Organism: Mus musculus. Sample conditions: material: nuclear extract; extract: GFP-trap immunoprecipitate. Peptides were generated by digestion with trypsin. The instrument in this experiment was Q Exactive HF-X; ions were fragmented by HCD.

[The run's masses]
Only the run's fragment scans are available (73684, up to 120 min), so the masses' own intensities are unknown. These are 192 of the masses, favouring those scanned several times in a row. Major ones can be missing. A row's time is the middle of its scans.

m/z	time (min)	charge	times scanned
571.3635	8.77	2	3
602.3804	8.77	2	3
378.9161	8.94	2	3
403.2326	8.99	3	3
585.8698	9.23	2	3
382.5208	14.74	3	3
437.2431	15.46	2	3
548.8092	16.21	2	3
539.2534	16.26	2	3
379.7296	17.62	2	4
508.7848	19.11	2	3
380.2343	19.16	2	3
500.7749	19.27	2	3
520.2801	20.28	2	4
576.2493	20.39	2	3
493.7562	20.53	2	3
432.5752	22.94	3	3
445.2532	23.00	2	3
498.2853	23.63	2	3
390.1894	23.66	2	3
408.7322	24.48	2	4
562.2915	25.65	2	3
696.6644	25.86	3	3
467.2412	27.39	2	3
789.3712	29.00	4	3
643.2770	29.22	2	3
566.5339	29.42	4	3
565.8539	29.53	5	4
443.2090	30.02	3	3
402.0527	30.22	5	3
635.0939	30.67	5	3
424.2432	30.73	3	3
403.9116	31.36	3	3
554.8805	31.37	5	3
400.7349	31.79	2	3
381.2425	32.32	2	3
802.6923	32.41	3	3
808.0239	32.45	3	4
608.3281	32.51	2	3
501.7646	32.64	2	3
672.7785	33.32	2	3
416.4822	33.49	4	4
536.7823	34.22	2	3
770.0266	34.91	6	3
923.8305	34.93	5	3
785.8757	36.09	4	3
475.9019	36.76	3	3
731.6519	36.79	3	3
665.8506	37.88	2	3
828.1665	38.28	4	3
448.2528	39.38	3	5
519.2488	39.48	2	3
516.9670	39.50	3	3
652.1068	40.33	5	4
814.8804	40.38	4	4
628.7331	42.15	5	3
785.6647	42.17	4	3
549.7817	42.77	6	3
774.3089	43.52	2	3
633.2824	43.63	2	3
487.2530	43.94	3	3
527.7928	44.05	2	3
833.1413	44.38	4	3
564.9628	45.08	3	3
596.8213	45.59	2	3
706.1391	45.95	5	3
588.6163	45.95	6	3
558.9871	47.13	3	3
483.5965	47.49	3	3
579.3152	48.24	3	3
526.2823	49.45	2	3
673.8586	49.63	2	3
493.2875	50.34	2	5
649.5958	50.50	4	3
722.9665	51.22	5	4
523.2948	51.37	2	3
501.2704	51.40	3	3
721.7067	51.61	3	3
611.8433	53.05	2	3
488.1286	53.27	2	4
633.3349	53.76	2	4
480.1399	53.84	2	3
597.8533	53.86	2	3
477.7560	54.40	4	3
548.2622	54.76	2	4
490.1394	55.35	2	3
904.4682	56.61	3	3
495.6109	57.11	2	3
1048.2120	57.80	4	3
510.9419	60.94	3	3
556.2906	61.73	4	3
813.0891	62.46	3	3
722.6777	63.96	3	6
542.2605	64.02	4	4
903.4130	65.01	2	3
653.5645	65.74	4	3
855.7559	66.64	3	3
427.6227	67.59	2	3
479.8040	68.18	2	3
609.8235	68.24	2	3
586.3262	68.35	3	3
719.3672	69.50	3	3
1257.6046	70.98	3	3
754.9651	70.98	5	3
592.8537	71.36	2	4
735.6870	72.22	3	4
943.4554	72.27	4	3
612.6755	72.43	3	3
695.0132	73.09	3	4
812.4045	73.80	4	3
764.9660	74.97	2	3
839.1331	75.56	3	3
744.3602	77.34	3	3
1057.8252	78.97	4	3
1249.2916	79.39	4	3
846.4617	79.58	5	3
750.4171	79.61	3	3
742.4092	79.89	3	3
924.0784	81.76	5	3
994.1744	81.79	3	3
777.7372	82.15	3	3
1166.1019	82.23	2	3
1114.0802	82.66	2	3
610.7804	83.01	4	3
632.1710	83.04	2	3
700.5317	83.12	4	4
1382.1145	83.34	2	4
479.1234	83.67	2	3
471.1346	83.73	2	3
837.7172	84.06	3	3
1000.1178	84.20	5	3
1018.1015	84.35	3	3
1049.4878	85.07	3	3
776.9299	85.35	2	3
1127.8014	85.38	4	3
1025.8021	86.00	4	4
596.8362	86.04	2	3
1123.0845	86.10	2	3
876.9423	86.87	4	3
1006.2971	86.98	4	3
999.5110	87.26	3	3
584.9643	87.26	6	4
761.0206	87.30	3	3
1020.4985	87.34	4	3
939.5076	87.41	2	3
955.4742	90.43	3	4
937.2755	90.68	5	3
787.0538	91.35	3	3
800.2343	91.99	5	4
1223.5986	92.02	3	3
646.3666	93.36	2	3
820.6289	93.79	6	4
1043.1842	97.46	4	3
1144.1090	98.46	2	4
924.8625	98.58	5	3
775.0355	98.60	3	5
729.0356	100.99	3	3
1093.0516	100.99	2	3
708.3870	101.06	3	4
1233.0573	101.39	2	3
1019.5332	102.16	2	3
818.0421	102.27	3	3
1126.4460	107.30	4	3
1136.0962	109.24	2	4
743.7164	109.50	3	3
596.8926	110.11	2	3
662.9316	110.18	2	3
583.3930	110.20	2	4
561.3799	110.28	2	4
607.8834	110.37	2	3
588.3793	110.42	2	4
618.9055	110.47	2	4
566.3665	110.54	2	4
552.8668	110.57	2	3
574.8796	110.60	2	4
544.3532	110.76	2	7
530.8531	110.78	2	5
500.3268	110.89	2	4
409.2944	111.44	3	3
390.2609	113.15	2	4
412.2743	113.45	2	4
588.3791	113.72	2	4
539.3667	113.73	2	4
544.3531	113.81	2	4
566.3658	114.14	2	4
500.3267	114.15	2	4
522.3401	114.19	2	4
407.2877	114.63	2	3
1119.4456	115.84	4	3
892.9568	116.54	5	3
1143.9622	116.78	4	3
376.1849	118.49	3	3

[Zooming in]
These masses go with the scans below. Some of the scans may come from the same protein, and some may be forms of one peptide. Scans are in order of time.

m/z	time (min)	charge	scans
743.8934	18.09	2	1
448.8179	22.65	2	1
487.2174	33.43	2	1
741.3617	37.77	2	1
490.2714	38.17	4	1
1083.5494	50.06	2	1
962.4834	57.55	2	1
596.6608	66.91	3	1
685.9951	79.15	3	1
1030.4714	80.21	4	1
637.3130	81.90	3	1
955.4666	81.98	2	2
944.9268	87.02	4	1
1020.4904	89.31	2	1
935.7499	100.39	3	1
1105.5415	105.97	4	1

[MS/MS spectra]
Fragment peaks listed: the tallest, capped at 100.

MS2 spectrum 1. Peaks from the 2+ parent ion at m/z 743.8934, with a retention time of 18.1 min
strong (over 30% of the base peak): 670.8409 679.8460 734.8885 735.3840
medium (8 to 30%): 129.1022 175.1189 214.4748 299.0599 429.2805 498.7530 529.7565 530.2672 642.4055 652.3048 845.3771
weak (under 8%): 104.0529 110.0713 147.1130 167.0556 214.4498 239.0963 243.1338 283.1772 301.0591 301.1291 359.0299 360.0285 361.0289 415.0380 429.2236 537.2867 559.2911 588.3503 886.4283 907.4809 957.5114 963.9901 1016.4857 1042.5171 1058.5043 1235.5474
Assigned peaks:
- y1 +K, 147.1130
- y4 +PGK, 429.2805
- y6 +GR, 642.4055
- y9 +GEE, 957.5114
- b2 +EL, 243.1338
- b7, 845.3771
- b9 +GR, 1058.5043
- b9++, 529.7565
- b12++ +PGK, 670.8409
- y1-H2O, 129.1022
- parent-H2O++, 734.8885
- parent-NH3++, 735.3840
- int. PGK, 283.1772
- M immonium, 104.0529
What it could be: {"ELMRGEEGRPGKK": "fairly high, 90%"}
Source protein: Chromodomain-helicase-DNA-binding protein 4 (Chd4, Q6PDQ2)

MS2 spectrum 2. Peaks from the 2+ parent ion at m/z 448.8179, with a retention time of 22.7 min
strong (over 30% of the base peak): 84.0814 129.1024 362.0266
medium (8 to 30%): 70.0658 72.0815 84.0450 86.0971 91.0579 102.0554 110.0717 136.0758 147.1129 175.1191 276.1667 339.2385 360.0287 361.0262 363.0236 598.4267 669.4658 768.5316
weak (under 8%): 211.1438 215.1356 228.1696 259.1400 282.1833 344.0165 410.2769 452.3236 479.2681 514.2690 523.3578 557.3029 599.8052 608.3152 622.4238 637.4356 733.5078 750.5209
Assigned peaks:
- y1 +K, 147.1129
- y5, 598.4267
- y6 +A, 669.4658
- y7 +V, 768.5316
- b2 +KV, 228.1696
- b6, 637.4356
- b7 +I, 750.5209
- y1-H2O, 129.1024
- b2-NH3, 211.1438
- b3-NH3, 282.1833
- int. PLK, 339.2385
- int. APLK, 410.2769
- int. PLKI, 452.3236
- P immonium, 70.0658
- V immonium, 72.0815
- K-NH3 immonium, 84.0814
- L/I immonium, 86.0971
What it could be: {"KVAPLKIK": "high, 99%"}
Source protein: Chromodomain-helicase-DNA-binding protein 4 (Chd4, Q6PDQ2)

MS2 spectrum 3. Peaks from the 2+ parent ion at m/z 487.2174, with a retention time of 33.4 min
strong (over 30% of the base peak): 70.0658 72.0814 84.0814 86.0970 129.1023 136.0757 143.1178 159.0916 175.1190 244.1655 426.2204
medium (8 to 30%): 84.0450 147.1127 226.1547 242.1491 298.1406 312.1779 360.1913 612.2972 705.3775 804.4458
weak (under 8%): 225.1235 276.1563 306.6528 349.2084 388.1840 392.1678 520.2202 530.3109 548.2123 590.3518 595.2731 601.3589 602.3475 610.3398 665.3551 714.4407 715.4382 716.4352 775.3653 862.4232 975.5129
Assigned peaks:
- y1 +R, 175.1190
- y2 +H, 312.1779
- y3 +N, 426.2204
- y4 +W, 612.2972
- y4++, 306.6528
- y5 +Y, 775.3653
- y5++, 388.1840
- b4, 548.2123
- y4-NH3, 595.2731
- y4-NH3++, 298.1406
- a1, 84.0450
- a4, 520.2202
- Y immonium, 136.0757
- W immonium, 159.0916
What it could be: {"[Gln->pyro-Glu]-QSYWNHR": "high, 99%"}
Source protein: Chromodomain-helicase-DNA-binding protein 4 (Chd4, Q6PDQ2)

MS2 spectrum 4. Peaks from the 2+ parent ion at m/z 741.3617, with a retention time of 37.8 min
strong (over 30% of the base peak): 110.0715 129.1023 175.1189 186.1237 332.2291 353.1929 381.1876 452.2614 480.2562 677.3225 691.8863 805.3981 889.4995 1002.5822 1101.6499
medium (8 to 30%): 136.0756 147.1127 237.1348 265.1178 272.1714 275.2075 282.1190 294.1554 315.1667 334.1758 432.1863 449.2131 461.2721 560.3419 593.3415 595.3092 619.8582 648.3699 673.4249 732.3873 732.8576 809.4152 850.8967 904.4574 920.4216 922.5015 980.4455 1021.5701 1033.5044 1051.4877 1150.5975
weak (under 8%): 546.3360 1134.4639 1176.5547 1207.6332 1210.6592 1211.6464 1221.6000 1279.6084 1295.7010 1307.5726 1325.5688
Assigned peaks:
- y1 +R, 175.1189
- y8, 805.3981
- y9 +D, 920.4216
- y10 +I, 1033.5044
- y11++ +R, 595.3092
- b3 +YER, 449.2131
- b5 +ID, 677.3225
- b8 +GGI, 904.4574
- b11 +TGN, 1176.5547
- b3-NH3, 432.1863
- a2, 265.1178
- parent-NH3++, 732.8576
- Y immonium, 136.0756
What it could be: {"YERIDGGITGNMR": "high, 99%"}
Source protein: Chromodomain-helicase-DNA-binding protein 4 (Chd4, Q6PDQ2)

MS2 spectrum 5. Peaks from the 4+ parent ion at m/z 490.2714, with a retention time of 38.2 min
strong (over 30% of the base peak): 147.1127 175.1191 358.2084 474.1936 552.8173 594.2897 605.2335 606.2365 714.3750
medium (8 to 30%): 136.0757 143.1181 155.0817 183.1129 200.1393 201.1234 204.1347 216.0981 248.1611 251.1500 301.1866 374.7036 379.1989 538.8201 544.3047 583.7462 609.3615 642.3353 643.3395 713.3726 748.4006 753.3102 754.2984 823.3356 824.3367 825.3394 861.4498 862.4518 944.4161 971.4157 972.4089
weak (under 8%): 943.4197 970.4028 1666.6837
Assigned peaks:
- y1 +K, 147.1127
- y2 +T, 248.1611
- y3 +M, 379.1989
- y5 +SQ, 594.2897
- b10++, 552.8173
- b11++ +I, 609.3615
- b10-NH3++, 544.3047
- a2, 200.1393
What it could be: {"NLKEGGHRVLIFSQMTK": "fairly high, 90%"}
Source protein: Chromodomain-helicase-DNA-binding protein 4 (Chd4, Q6PDQ2)

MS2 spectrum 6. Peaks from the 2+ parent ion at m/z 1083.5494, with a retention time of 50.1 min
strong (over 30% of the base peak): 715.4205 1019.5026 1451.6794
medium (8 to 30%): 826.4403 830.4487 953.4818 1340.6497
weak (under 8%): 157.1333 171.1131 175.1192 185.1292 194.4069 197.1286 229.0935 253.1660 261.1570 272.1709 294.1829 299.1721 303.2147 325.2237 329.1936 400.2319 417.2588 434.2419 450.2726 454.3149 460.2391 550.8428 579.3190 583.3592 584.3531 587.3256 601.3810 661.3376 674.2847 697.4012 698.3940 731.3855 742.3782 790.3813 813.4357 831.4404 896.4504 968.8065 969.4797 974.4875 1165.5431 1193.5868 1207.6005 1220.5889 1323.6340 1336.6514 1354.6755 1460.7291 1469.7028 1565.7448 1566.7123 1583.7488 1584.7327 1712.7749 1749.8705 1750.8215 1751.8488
Assigned peaks:
- y3 +GGK, 261.1570
- y4 +R, 417.2588
- y6 +AI, 601.3810
- y7 +N, 715.4205
- y8 +D, 830.4487
- y11 +SFE, 1193.5868
- y12 +F, 1340.6497
- y13 +E, 1469.7028
- y14 +N, 1583.7488
- y15 +E, 1712.7749
- b2 +AI, 185.1292
- b4 +IR, 454.3149
- b5 +E, 583.3592
- b6 +N, 697.4012
- b7 +E, 826.4403
- b10 +FSF, 1207.6005
- b11 +E, 1336.6514
- b12 +D, 1451.6794
- b13 +N, 1565.7448
- b15 +AI, 1749.8705
- b16++ +R, 953.4818
- y4-NH3, 400.2319
- y6-NH3, 584.3531
- y7-NH3, 698.3940
- y8-NH3, 813.4357
- y12-NH3, 1323.6340
- y14-NH3, 1566.7123
- a2, 157.1333
- int. NAI, 299.1721
What it could be: {"AIIRENEFSFEDNAIRGGK": "high, 99%"}
Source protein: Chromodomain-helicase-DNA-binding protein 4 (Chd4, Q6PDQ2)

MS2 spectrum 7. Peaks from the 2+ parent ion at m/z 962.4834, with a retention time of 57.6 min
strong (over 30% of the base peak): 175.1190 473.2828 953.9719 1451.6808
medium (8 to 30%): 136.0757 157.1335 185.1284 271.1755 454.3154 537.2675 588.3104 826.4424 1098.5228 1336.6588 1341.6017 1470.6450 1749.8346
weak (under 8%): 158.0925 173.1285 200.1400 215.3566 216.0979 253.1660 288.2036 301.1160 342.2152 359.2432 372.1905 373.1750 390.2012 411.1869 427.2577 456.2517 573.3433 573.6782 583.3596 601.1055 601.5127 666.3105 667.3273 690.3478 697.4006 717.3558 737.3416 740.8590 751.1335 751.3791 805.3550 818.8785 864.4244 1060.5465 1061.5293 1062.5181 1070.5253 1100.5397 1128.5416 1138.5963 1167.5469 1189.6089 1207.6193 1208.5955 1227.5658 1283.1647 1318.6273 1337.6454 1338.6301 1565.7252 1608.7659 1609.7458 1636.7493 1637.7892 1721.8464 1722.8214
Compared with scan 6, the neutral mass is about 242.13 Da lighter. Recurring here: scan 6's b5, b6, b7, b10, b11, b12, b13 and b15. Shifted by that mass: that scan's y6 to 359.2432 (y3 here), y7 to 473.2828 (y4 here), y8 to 588.3104 (y5 here), y12 to 1098.5228 (y9 here), y13 to 1227.5658 (y10 here).
Assigned peaks:
- y1 +R, 175.1190
- y2 +I, 288.2036
- y3 +A, 359.2432
- y4 +N, 473.2828
- y5 +D, 588.3104
- y6 +E, 717.3558
- y7 +F, 864.4244
- y9 +FS, 1098.5228
- y10 +E, 1227.5658
- y11 +N, 1341.6017
- y12 +E, 1470.6450
- b2 +AI, 185.1284
- b4 +IR, 454.3154
- b5 +E, 583.3596
- b6 +N, 697.4006
- b7 +E, 826.4424
- b9 +FS, 1060.5465
- b10 +F, 1207.6193
- b11 +E, 1336.6588
- b12 +D, 1451.6808
- b13 +N, 1565.7252
- b14 +A, 1636.7493
- b14++, 818.8785
- b15 +I, 1749.8346
- y1-NH3, 158.0925
- y2-NH3, 271.1755
- y3-NH3, 342.2152
- y4-NH3, 456.2517
- y13-H2O, 1608.7659
- y13-NH3, 1609.7458
- y13-NH3++, 805.3550
- y14-H2O, 1721.8464
- y14-NH3, 1722.8214
- b10-H2O, 1189.6089
- b11-H2O, 1318.6273
- a2, 157.1335
- parent-NH3++, 953.9719
- int. DNA, 301.1160
What it could be: {"AIIRENEFSFEDNAIR": "high, 99%"}
Source protein: Chromodomain-helicase-DNA-binding protein 4 (Chd4, Q6PDQ2)

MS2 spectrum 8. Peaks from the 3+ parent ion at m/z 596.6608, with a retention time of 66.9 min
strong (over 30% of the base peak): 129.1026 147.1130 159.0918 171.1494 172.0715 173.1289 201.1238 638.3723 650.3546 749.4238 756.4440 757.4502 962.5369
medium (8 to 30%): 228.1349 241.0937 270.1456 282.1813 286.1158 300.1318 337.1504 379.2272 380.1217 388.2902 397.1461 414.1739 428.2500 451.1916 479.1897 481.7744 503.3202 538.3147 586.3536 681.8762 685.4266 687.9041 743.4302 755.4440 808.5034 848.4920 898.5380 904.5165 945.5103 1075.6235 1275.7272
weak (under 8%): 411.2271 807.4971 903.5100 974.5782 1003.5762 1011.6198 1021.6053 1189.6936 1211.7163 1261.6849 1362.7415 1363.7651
Assigned peaks:
- y1 +K, 147.1130
- y3 +LK, 388.2902
- y4 +D, 503.3202
- y5 +M[Oxidation], 650.3546
- y6 +V, 749.4238
- y7 +V, 848.4920
- y8 +N, 962.5369
- y8++, 481.7744
- y9 +L, 1075.6235
- y9++, 538.3147
- y11 +SL, 1275.7272
- y11++, 638.3723
- y12++ +V, 687.9041
- b3 +GGG, 172.0715
- b4 +N, 286.1158
- b5 +Q, 414.1739
- y1-H2O, 129.1026
- y5-CH4SO, 586.3536
- y6-CH4SO, 685.4266
- y8-CH4SO, 898.5380
- y8-NH3, 945.5103
- y9-CH4SO, 1011.6198
- y13-NH3++, 743.4302
- b5-NH3, 397.1461
- int. SL-CO, 173.1289
- int. SL, 201.1238
- int. QV, 228.1349
- int. GNQ, 300.1318
- int. QVSL, 428.2500
What it could be: {"GGGNQVSLLNVVM[Oxidation]DLKK": "high, 99%"}
Source protein: Chromodomain-helicase-DNA-binding protein 4 (Chd4, Q6PDQ2)

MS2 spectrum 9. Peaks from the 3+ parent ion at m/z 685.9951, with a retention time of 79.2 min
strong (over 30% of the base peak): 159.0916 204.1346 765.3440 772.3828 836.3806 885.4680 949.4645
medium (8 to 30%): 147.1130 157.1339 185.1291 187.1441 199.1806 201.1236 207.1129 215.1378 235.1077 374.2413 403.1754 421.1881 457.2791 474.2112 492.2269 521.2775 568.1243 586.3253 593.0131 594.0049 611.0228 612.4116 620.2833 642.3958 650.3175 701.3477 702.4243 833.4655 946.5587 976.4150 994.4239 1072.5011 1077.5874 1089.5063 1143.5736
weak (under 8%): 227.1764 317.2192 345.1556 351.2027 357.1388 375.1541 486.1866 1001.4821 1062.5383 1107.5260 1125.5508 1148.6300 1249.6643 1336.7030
Assigned peaks:
- y1 +K, 147.1130
- y2 +G, 204.1346
- y3 +L, 317.2192
- y4 +G, 374.2413
- y5 +M[Oxidation], 521.2775
- y6 +E, 650.3175
- y7 +D, 765.3440
- y8 +A, 836.3806
- y9 +L, 949.4645
- y10 +I, 1062.5383
- b2 +FS, 235.1077
- b3 +W, 421.1881
- b4 +A, 492.2269
- b5 +Q, 620.2833
- b9, 994.4239
- b10 +I, 1107.5260
- y5-CH4SO, 457.2791
- y7-CH4SO, 701.3477
- y8-CH4SO, 772.3828
- y9-CH4SO, 885.4680
- b3-H2O, 403.1754
- b4-H2O, 474.2112
- b9-H2O, 976.4150
- b10-H2O, 1089.5063
- a2, 207.1129
- int. LA-CO, 157.1339
- int. LA, 185.1291
- int. TI-CO, 187.1441
- int. IL-CO, 199.1806
- int. TI, 215.1378
- int. IL, 227.1764
- int. SWA, 345.1556
- int. GTDT, 375.1541
- W immonium, 159.0916
What it could be: {"FSWAQGTDTILADEM[Oxidation]GLGK": "high, 99%"}
Source protein: Chromodomain-helicase-DNA-binding protein 4 (Chd4, Q6PDQ2) (or a close relative)

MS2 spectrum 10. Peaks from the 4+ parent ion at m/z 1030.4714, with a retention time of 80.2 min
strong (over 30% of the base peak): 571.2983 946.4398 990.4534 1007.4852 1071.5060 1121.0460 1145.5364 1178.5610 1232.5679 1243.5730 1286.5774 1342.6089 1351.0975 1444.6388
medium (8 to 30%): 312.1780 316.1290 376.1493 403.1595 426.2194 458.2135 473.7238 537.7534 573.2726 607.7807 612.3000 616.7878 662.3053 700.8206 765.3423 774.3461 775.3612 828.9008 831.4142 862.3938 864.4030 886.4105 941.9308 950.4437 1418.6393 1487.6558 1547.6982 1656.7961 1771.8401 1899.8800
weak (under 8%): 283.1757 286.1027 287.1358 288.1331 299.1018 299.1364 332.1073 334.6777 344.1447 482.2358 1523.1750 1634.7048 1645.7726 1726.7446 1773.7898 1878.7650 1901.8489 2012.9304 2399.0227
Against scan 3, this peptide measures about 3145.44 Da heavier. Recurring here: that scan's y2, y3, y4 and y5.
Assigned peaks:
- y2 +HR, 312.1780
- y3 +N, 426.2194
- y4 +W, 612.3000
- y5 +Y, 775.3612
- y6 +S, 862.3938
- y6+++, 288.1331
- y7 +Q, 990.4534
- y12, 1656.7961
- y12++, 828.9008
- y13 +D, 1771.8401
- y13++, 886.4105
- y14 +Q, 1899.8800
- y14++, 950.4437
- y15 +I, 2012.9304
- y16++ +E, 1071.5060
- y17++ +V, 1121.0460
- y18++ +D, 1178.5610
- y20++ +SE, 1286.5774
- y21++ +E, 1351.0975
- y23++ +SW, 1487.6558
- y24++ +A, 1523.1750
- b3 +WRD, 458.2135
- b4 +L, 571.2983
- b5++ +P, 334.6777
- b6 +Y, 831.4142
- b7 +D, 946.4398
- b7++, 473.7238
- b8++ +Q, 537.7534
- b9 +A, 1145.5364
- b9++, 573.2726
- b10 +S, 1232.5679
- b10++, 616.7878
- b11 +W, 1418.6393
- b12 +E, 1547.6982
- b12++, 774.3461
- b13 +S, 1634.7048
- b15 +ED, 1878.7650
- y14-NH3++, 941.9308
- y21-NH3++, 1342.6089
- b10-H2O++, 607.7807
- b11-H2O++, 700.8206
- b12-H2O++, 765.3423
- int. QAS, 287.1358
- int. WE, 316.1290
- int. SED, 332.1073
- int. EDV, 344.1447
- int. PYD, 376.1493
- int. SWE, 403.1595
What it could be: {"WRDLPYDQASWESEDVEIQDYDLFKQSYWNHR": "high, 98%"}
Source protein: Chromodomain-helicase-DNA-binding protein 4 (Chd4, Q6PDQ2)

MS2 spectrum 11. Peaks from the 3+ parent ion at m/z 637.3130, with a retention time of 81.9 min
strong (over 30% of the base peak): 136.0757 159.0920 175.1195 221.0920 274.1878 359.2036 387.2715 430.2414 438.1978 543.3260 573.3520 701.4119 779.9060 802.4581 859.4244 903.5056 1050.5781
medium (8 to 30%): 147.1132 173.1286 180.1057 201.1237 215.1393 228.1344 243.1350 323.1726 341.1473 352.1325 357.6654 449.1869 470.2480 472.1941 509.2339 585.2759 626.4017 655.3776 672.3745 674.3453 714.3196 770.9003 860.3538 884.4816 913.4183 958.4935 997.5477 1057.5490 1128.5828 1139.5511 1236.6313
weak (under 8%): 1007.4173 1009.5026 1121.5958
Assigned peaks:
- y1 +R, 175.1195
- y2 +V, 274.1878
- y3 +L, 387.2715
- y4 +W, 573.3520
- y5 +Q, 701.4119
- y6 +T, 802.4581
- y7 +T, 903.5056
- y8 +F, 1050.5781
- y10 +DA, 1236.6313
- y13++ +PPQ, 779.9060
- b2 +YG, 221.0920
- b3 +M, 352.1325
- b4 +P, 449.1869
- b8, 860.3538
- y11-NH3++, 674.3453
- y13-H2O++, 770.9003
- int. PPQ, 323.1726
- int. PQD, 341.1473
- int. PPQD, 438.1978
- int. PPQDA, 509.2339
- Y immonium, 136.0757
- W immonium, 159.0920
What it could be: {"YGMPPQDAFTTQWLVR": "high, 99%"}
Source protein: Chromodomain-helicase-DNA-binding protein 4 (Chd4, Q6PDQ2)

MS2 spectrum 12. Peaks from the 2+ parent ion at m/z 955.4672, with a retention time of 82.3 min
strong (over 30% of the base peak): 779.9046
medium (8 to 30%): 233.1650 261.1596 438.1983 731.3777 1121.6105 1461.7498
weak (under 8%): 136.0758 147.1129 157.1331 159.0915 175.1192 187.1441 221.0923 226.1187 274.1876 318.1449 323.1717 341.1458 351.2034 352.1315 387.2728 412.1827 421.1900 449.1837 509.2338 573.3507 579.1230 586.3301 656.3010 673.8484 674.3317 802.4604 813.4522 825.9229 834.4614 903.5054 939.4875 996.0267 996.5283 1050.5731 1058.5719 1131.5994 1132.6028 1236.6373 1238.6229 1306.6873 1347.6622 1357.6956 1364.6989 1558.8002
The same neutral mass as scan 11, at another charge and at about the same time. The peaks in common include that scan's y2, y3, y4, y6, y7, y8, y10 and y13++.
Assigned peaks:
- y1 +R, 175.1192
- y2 +V, 274.1876
- y3 +L, 387.2728
- y4 +W, 573.3507
- y6 +TQ, 802.4604
- y7 +T, 903.5054
- y8 +F, 1050.5731
- y9 +A, 1121.6105
- y10 +D, 1236.6373
- y11 +Q, 1364.6989
- y12 +P, 1461.7498
- y12++, 731.3777
- y13 +P, 1558.8002
- y13++, 779.9046
- b2 +YG, 221.0923
- b3 +M, 352.1315
- b4 +P, 449.1837
- y11-NH3, 1347.6622
- y11-H2O++, 673.8484
- y11-NH3++, 674.3317
- a4, 421.1900
- int. PQ, 226.1187
- int. PPQ, 323.1717
- int. PQD, 341.1458
- int. PQDA, 412.1827
- int. PPQD, 438.1983
- int. PPQDA, 509.2338
- int. PPQDAF, 656.3010
- Y immonium, 136.0758
- W immonium, 159.0915
What it could be: {"YGMPPQDAFTTQWLVR": "high, 99%"}
Source protein: Chromodomain-helicase-DNA-binding protein 4 (Chd4, Q6PDQ2)

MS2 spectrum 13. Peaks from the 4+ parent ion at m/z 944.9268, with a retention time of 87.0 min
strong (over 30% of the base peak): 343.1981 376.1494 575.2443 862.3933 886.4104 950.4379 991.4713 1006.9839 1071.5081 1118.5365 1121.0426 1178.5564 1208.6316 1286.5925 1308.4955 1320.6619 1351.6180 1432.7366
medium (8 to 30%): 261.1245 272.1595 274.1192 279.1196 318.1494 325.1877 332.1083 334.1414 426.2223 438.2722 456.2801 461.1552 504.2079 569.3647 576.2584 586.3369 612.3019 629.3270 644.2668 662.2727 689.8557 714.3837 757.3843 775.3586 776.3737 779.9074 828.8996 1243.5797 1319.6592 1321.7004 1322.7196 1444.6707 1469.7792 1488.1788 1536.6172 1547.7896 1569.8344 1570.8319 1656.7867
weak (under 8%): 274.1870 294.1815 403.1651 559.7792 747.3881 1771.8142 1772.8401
Compared with scan 10, the neutral mass is about 342.18 Da lighter. Recurring here: scan 10's y12++, y13, y13++, y14++, y16++, y17++, y18++ and y20++. Shifted by that mass: that scan's b15 to 1536.6172 (b13 here).
Assigned peaks:
- y3 +NHR, 426.2223
- y4 +W, 612.3019
- y5 +Y, 775.3586
- y6 +S, 862.3933
- y8 +KQ, 1118.5365
- y8++, 559.7792
- y10++ +LF, 689.8557
- y12 +YD, 1656.7867
- y12++, 828.8996
- y13 +D, 1771.8142
- y13++, 886.4104
- y14++ +Q, 950.4379
- y15++ +I, 1006.9839
- y16++ +E, 1071.5081
- y17++ +V, 1121.0426
- y18++ +D, 1178.5564
- y20++ +SE, 1286.5925
- b13, 1536.6172
- int. SED, 332.1083
- int. PYD, 376.1494
- int. ESED, 461.1552
- int. PYDQ, 504.2079
- int. PYDQA, 575.2443
What it could be: {"DLPYDQASWESEDVEIQDYDLFKQSYWNHR": "fairly high, 90%"}
Source protein: Chromodomain-helicase-DNA-binding protein 4 (Chd4, Q6PDQ2)

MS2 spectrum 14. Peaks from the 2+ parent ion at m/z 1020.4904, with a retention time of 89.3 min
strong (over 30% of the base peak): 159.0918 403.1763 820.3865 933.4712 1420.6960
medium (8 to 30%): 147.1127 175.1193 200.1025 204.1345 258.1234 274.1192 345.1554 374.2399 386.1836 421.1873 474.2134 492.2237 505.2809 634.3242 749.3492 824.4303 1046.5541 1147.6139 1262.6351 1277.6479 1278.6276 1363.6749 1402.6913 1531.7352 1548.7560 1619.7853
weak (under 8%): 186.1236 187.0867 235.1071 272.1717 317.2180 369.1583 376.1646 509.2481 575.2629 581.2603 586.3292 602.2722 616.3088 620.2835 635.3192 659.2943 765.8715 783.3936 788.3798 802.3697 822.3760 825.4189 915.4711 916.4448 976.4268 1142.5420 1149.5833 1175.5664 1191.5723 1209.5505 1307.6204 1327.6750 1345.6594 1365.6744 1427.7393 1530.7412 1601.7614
Compared with scan 9, this peptide measures about 16.00 Da lighter. Shared peaks include scan 9's b2, b3, b4, b5, y1, y2, y3 and y4. Shifted by that mass: that scan's y5 to 505.2809, y6 to 634.3242, y7 to 749.3492, y8 to 820.3865, y9 to 933.4712.
Assigned peaks:
- y1 +K, 147.1127
- y2 +G, 204.1345
- y3 +L, 317.2180
- y4 +G, 374.2399
- y5 +M, 505.2809
- y6 +E, 634.3242
- y7 +D, 749.3492
- y8 +A, 820.3865
- y9 +L, 933.4712
- y10 +I, 1046.5541
- y12 +DT, 1262.6351
- y13 +T, 1363.6749
- y14 +G, 1420.6960
- y15 +Q, 1548.7560
- y16 +A, 1619.7853
- b2 +FS, 235.1071
- b3 +W, 421.1873
- b4 +A, 492.2237
- b5 +Q, 620.2835
- y2-H2O, 186.1236
- y6-H2O, 616.3088
- y8-H2O, 802.3697
- y9-NH3, 916.4448
- y13-H2O, 1345.6594
- y14-H2O, 1402.6913
- y15-H2O, 1530.7412
- y15-NH3, 1531.7352
- y15-H2O++, 765.8715
- b3-H2O, 403.1763
- b4-H2O, 474.2134
- b5-H2O, 602.2722
- b6-H2O, 659.2943
- int. AQ, 200.1025
- int. WA, 258.1234
- int. SW, 274.1192
- int. SWA, 345.1554
- int. WAQ, 386.1836
- W immonium, 159.0918
What it could be: {"FSWAQGTDTILADEMGLGK": "high, 99%"}
Source protein: Chromodomain-helicase-DNA-binding protein 4 (Chd4, Q6PDQ2) (or a close relative)

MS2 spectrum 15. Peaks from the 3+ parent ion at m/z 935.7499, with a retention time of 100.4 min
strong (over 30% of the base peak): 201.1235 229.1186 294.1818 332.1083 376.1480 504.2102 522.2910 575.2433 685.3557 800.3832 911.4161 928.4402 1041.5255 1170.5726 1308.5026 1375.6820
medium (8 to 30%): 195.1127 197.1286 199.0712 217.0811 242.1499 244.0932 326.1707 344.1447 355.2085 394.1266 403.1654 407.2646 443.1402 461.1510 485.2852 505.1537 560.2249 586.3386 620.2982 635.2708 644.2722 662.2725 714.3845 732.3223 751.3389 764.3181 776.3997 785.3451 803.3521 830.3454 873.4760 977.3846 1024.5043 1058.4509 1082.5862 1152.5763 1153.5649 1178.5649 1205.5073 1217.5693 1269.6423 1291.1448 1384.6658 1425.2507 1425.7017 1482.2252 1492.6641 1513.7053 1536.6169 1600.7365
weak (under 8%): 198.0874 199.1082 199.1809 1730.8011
Assigned peaks:
- y2 +FK, 294.1818
- y3 +L, 407.2646
- y4 +D, 522.2910
- y5 +Y, 685.3557
- y6 +D, 800.3832
- y7 +Q, 928.4402
- y8 +I, 1041.5255
- y9 +E, 1170.5726
- y10 +V, 1269.6423
- y11 +D, 1384.6658
- y12 +E, 1513.7053
- y13 +S, 1600.7365
- b2 +DL, 229.1186
- b3 +P, 326.1707
- b6 +YDQ, 732.3223
- b7 +A, 803.3521
- b10 +SWE, 1205.5073
- b13 +SED, 1536.6169
- y7-NH3, 911.4161
- y8-NH3, 1024.5043
- b7-H2O, 785.3451
- b9-H2O, 1058.4509
- a2, 201.1235
- int. ES-H2O, 199.0712
- int. ES, 217.0811
- int. IQ, 242.1499
- int. DQ, 244.0932
- int. SED, 332.1083
- int. EDV, 344.1447
- int. PYD, 376.1480
- int. DYD, 394.1266
- int. ESED, 461.1510
- int. PYDQ, 504.2102
- int. PYDQA, 575.2433
What it could be: {"DLPYDQASWESEDVEIQDYDLFK": "high, 99%"}
Source protein: Chromodomain-helicase-DNA-binding protein 4 (Chd4, Q6PDQ2)

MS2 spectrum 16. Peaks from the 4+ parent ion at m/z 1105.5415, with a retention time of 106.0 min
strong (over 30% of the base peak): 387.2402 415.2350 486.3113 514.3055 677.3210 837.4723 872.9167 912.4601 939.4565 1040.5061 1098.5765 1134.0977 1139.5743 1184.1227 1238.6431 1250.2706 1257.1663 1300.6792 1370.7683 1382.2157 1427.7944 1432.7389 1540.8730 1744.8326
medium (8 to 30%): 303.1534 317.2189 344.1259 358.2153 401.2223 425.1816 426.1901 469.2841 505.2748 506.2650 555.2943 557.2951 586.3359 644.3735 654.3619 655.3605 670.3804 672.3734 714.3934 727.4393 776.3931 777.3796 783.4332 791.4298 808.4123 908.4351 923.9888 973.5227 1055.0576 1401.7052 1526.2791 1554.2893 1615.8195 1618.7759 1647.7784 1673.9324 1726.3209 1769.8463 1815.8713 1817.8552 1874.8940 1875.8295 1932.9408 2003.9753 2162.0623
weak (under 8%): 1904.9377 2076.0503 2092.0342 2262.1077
Assigned peaks:
- y4, 505.2748
- y6 +GD, 677.3210
- y7 +V, 776.3931
- y8 +Y, 939.4565
- y9 +T, 1040.5061
- y10 +V, 1139.5743
- y11 +V, 1238.6431
- y12 +Y, 1401.7052
- y14 +DM, 1647.7784
- y15 +P, 1744.8326
- y15++, 872.9167
- y16 +A, 1815.8713
- y16++, 908.4351
- b4, 415.2350
- b5 +V, 514.3055
- b7 +SA, 672.3734
- b7-H2O, 654.3619
- a4, 387.2402
- a5, 486.3113
- int. PFL, 358.2153
What it could be: {"GPFLVSAPLSTIINWEREFEMWAPDMYVVTYVGDKDSR": "fairly high, 90%"}
Source protein: Chromodomain-helicase-DNA-binding protein 4 (Chd4, Q6PDQ2)

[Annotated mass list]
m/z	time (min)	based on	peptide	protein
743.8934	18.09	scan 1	ELMRGEEGRPGKK	Chd4
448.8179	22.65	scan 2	KVAPLKIK	Chd4
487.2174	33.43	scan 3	[Gln->pyro-Glu]-QSYWNHR	Chd4
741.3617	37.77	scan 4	YERIDGGITGNMR	Chd4
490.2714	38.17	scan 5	NLKEGGHRVLIFSQMTK	Chd4
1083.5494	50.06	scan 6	AIIRENEFSFEDNAIRGGK	Chd4
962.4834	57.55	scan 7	AIIRENEFSFEDNAIR	Chd4
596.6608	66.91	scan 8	GGGNQVSLLNVVM[Oxidation]DLKK	Chd4
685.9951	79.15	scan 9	FSWAQGTDTILADEM[Oxidation]GLGK	Chd4 (or a close relative)
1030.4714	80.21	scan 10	WRDLPYDQASWESEDVEIQDYDLFKQSYWNHR	Chd4
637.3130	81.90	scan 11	YGMPPQDAFTTQWLVR	Chd4
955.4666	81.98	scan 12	YGMPPQDAFTTQWLVR	Chd4
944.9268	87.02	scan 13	DLPYDQASWESEDVEIQDYDLFKQSYWNHR	Chd4
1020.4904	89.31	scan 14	FSWAQGTDTILADEMGLGK	Chd4 (or a close relative)
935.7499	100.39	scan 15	DLPYDQASWESEDVEIQDYDLFK	Chd4
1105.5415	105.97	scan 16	GPFLVSAPLSTIINWEREFEMWAPDMYVVTYVGDKDSR	Chd4

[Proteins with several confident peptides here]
- Scans 1, 2, 3, 4, 5, 6, 7, 8, 9, 10, 11, 12, 13, 14, 15 and 16: 14 peptides of Chromodomain-helicase-DNA-binding protein 4 (Chd4, Q6PDQ2). These scans cover residues 283-290, 637-681, 732-750, 769-825, 994-1010, 1054-1070, 1086-1098 and 1424-1439 of its 1915 residues. 1 of the peptides could also come from a close relative.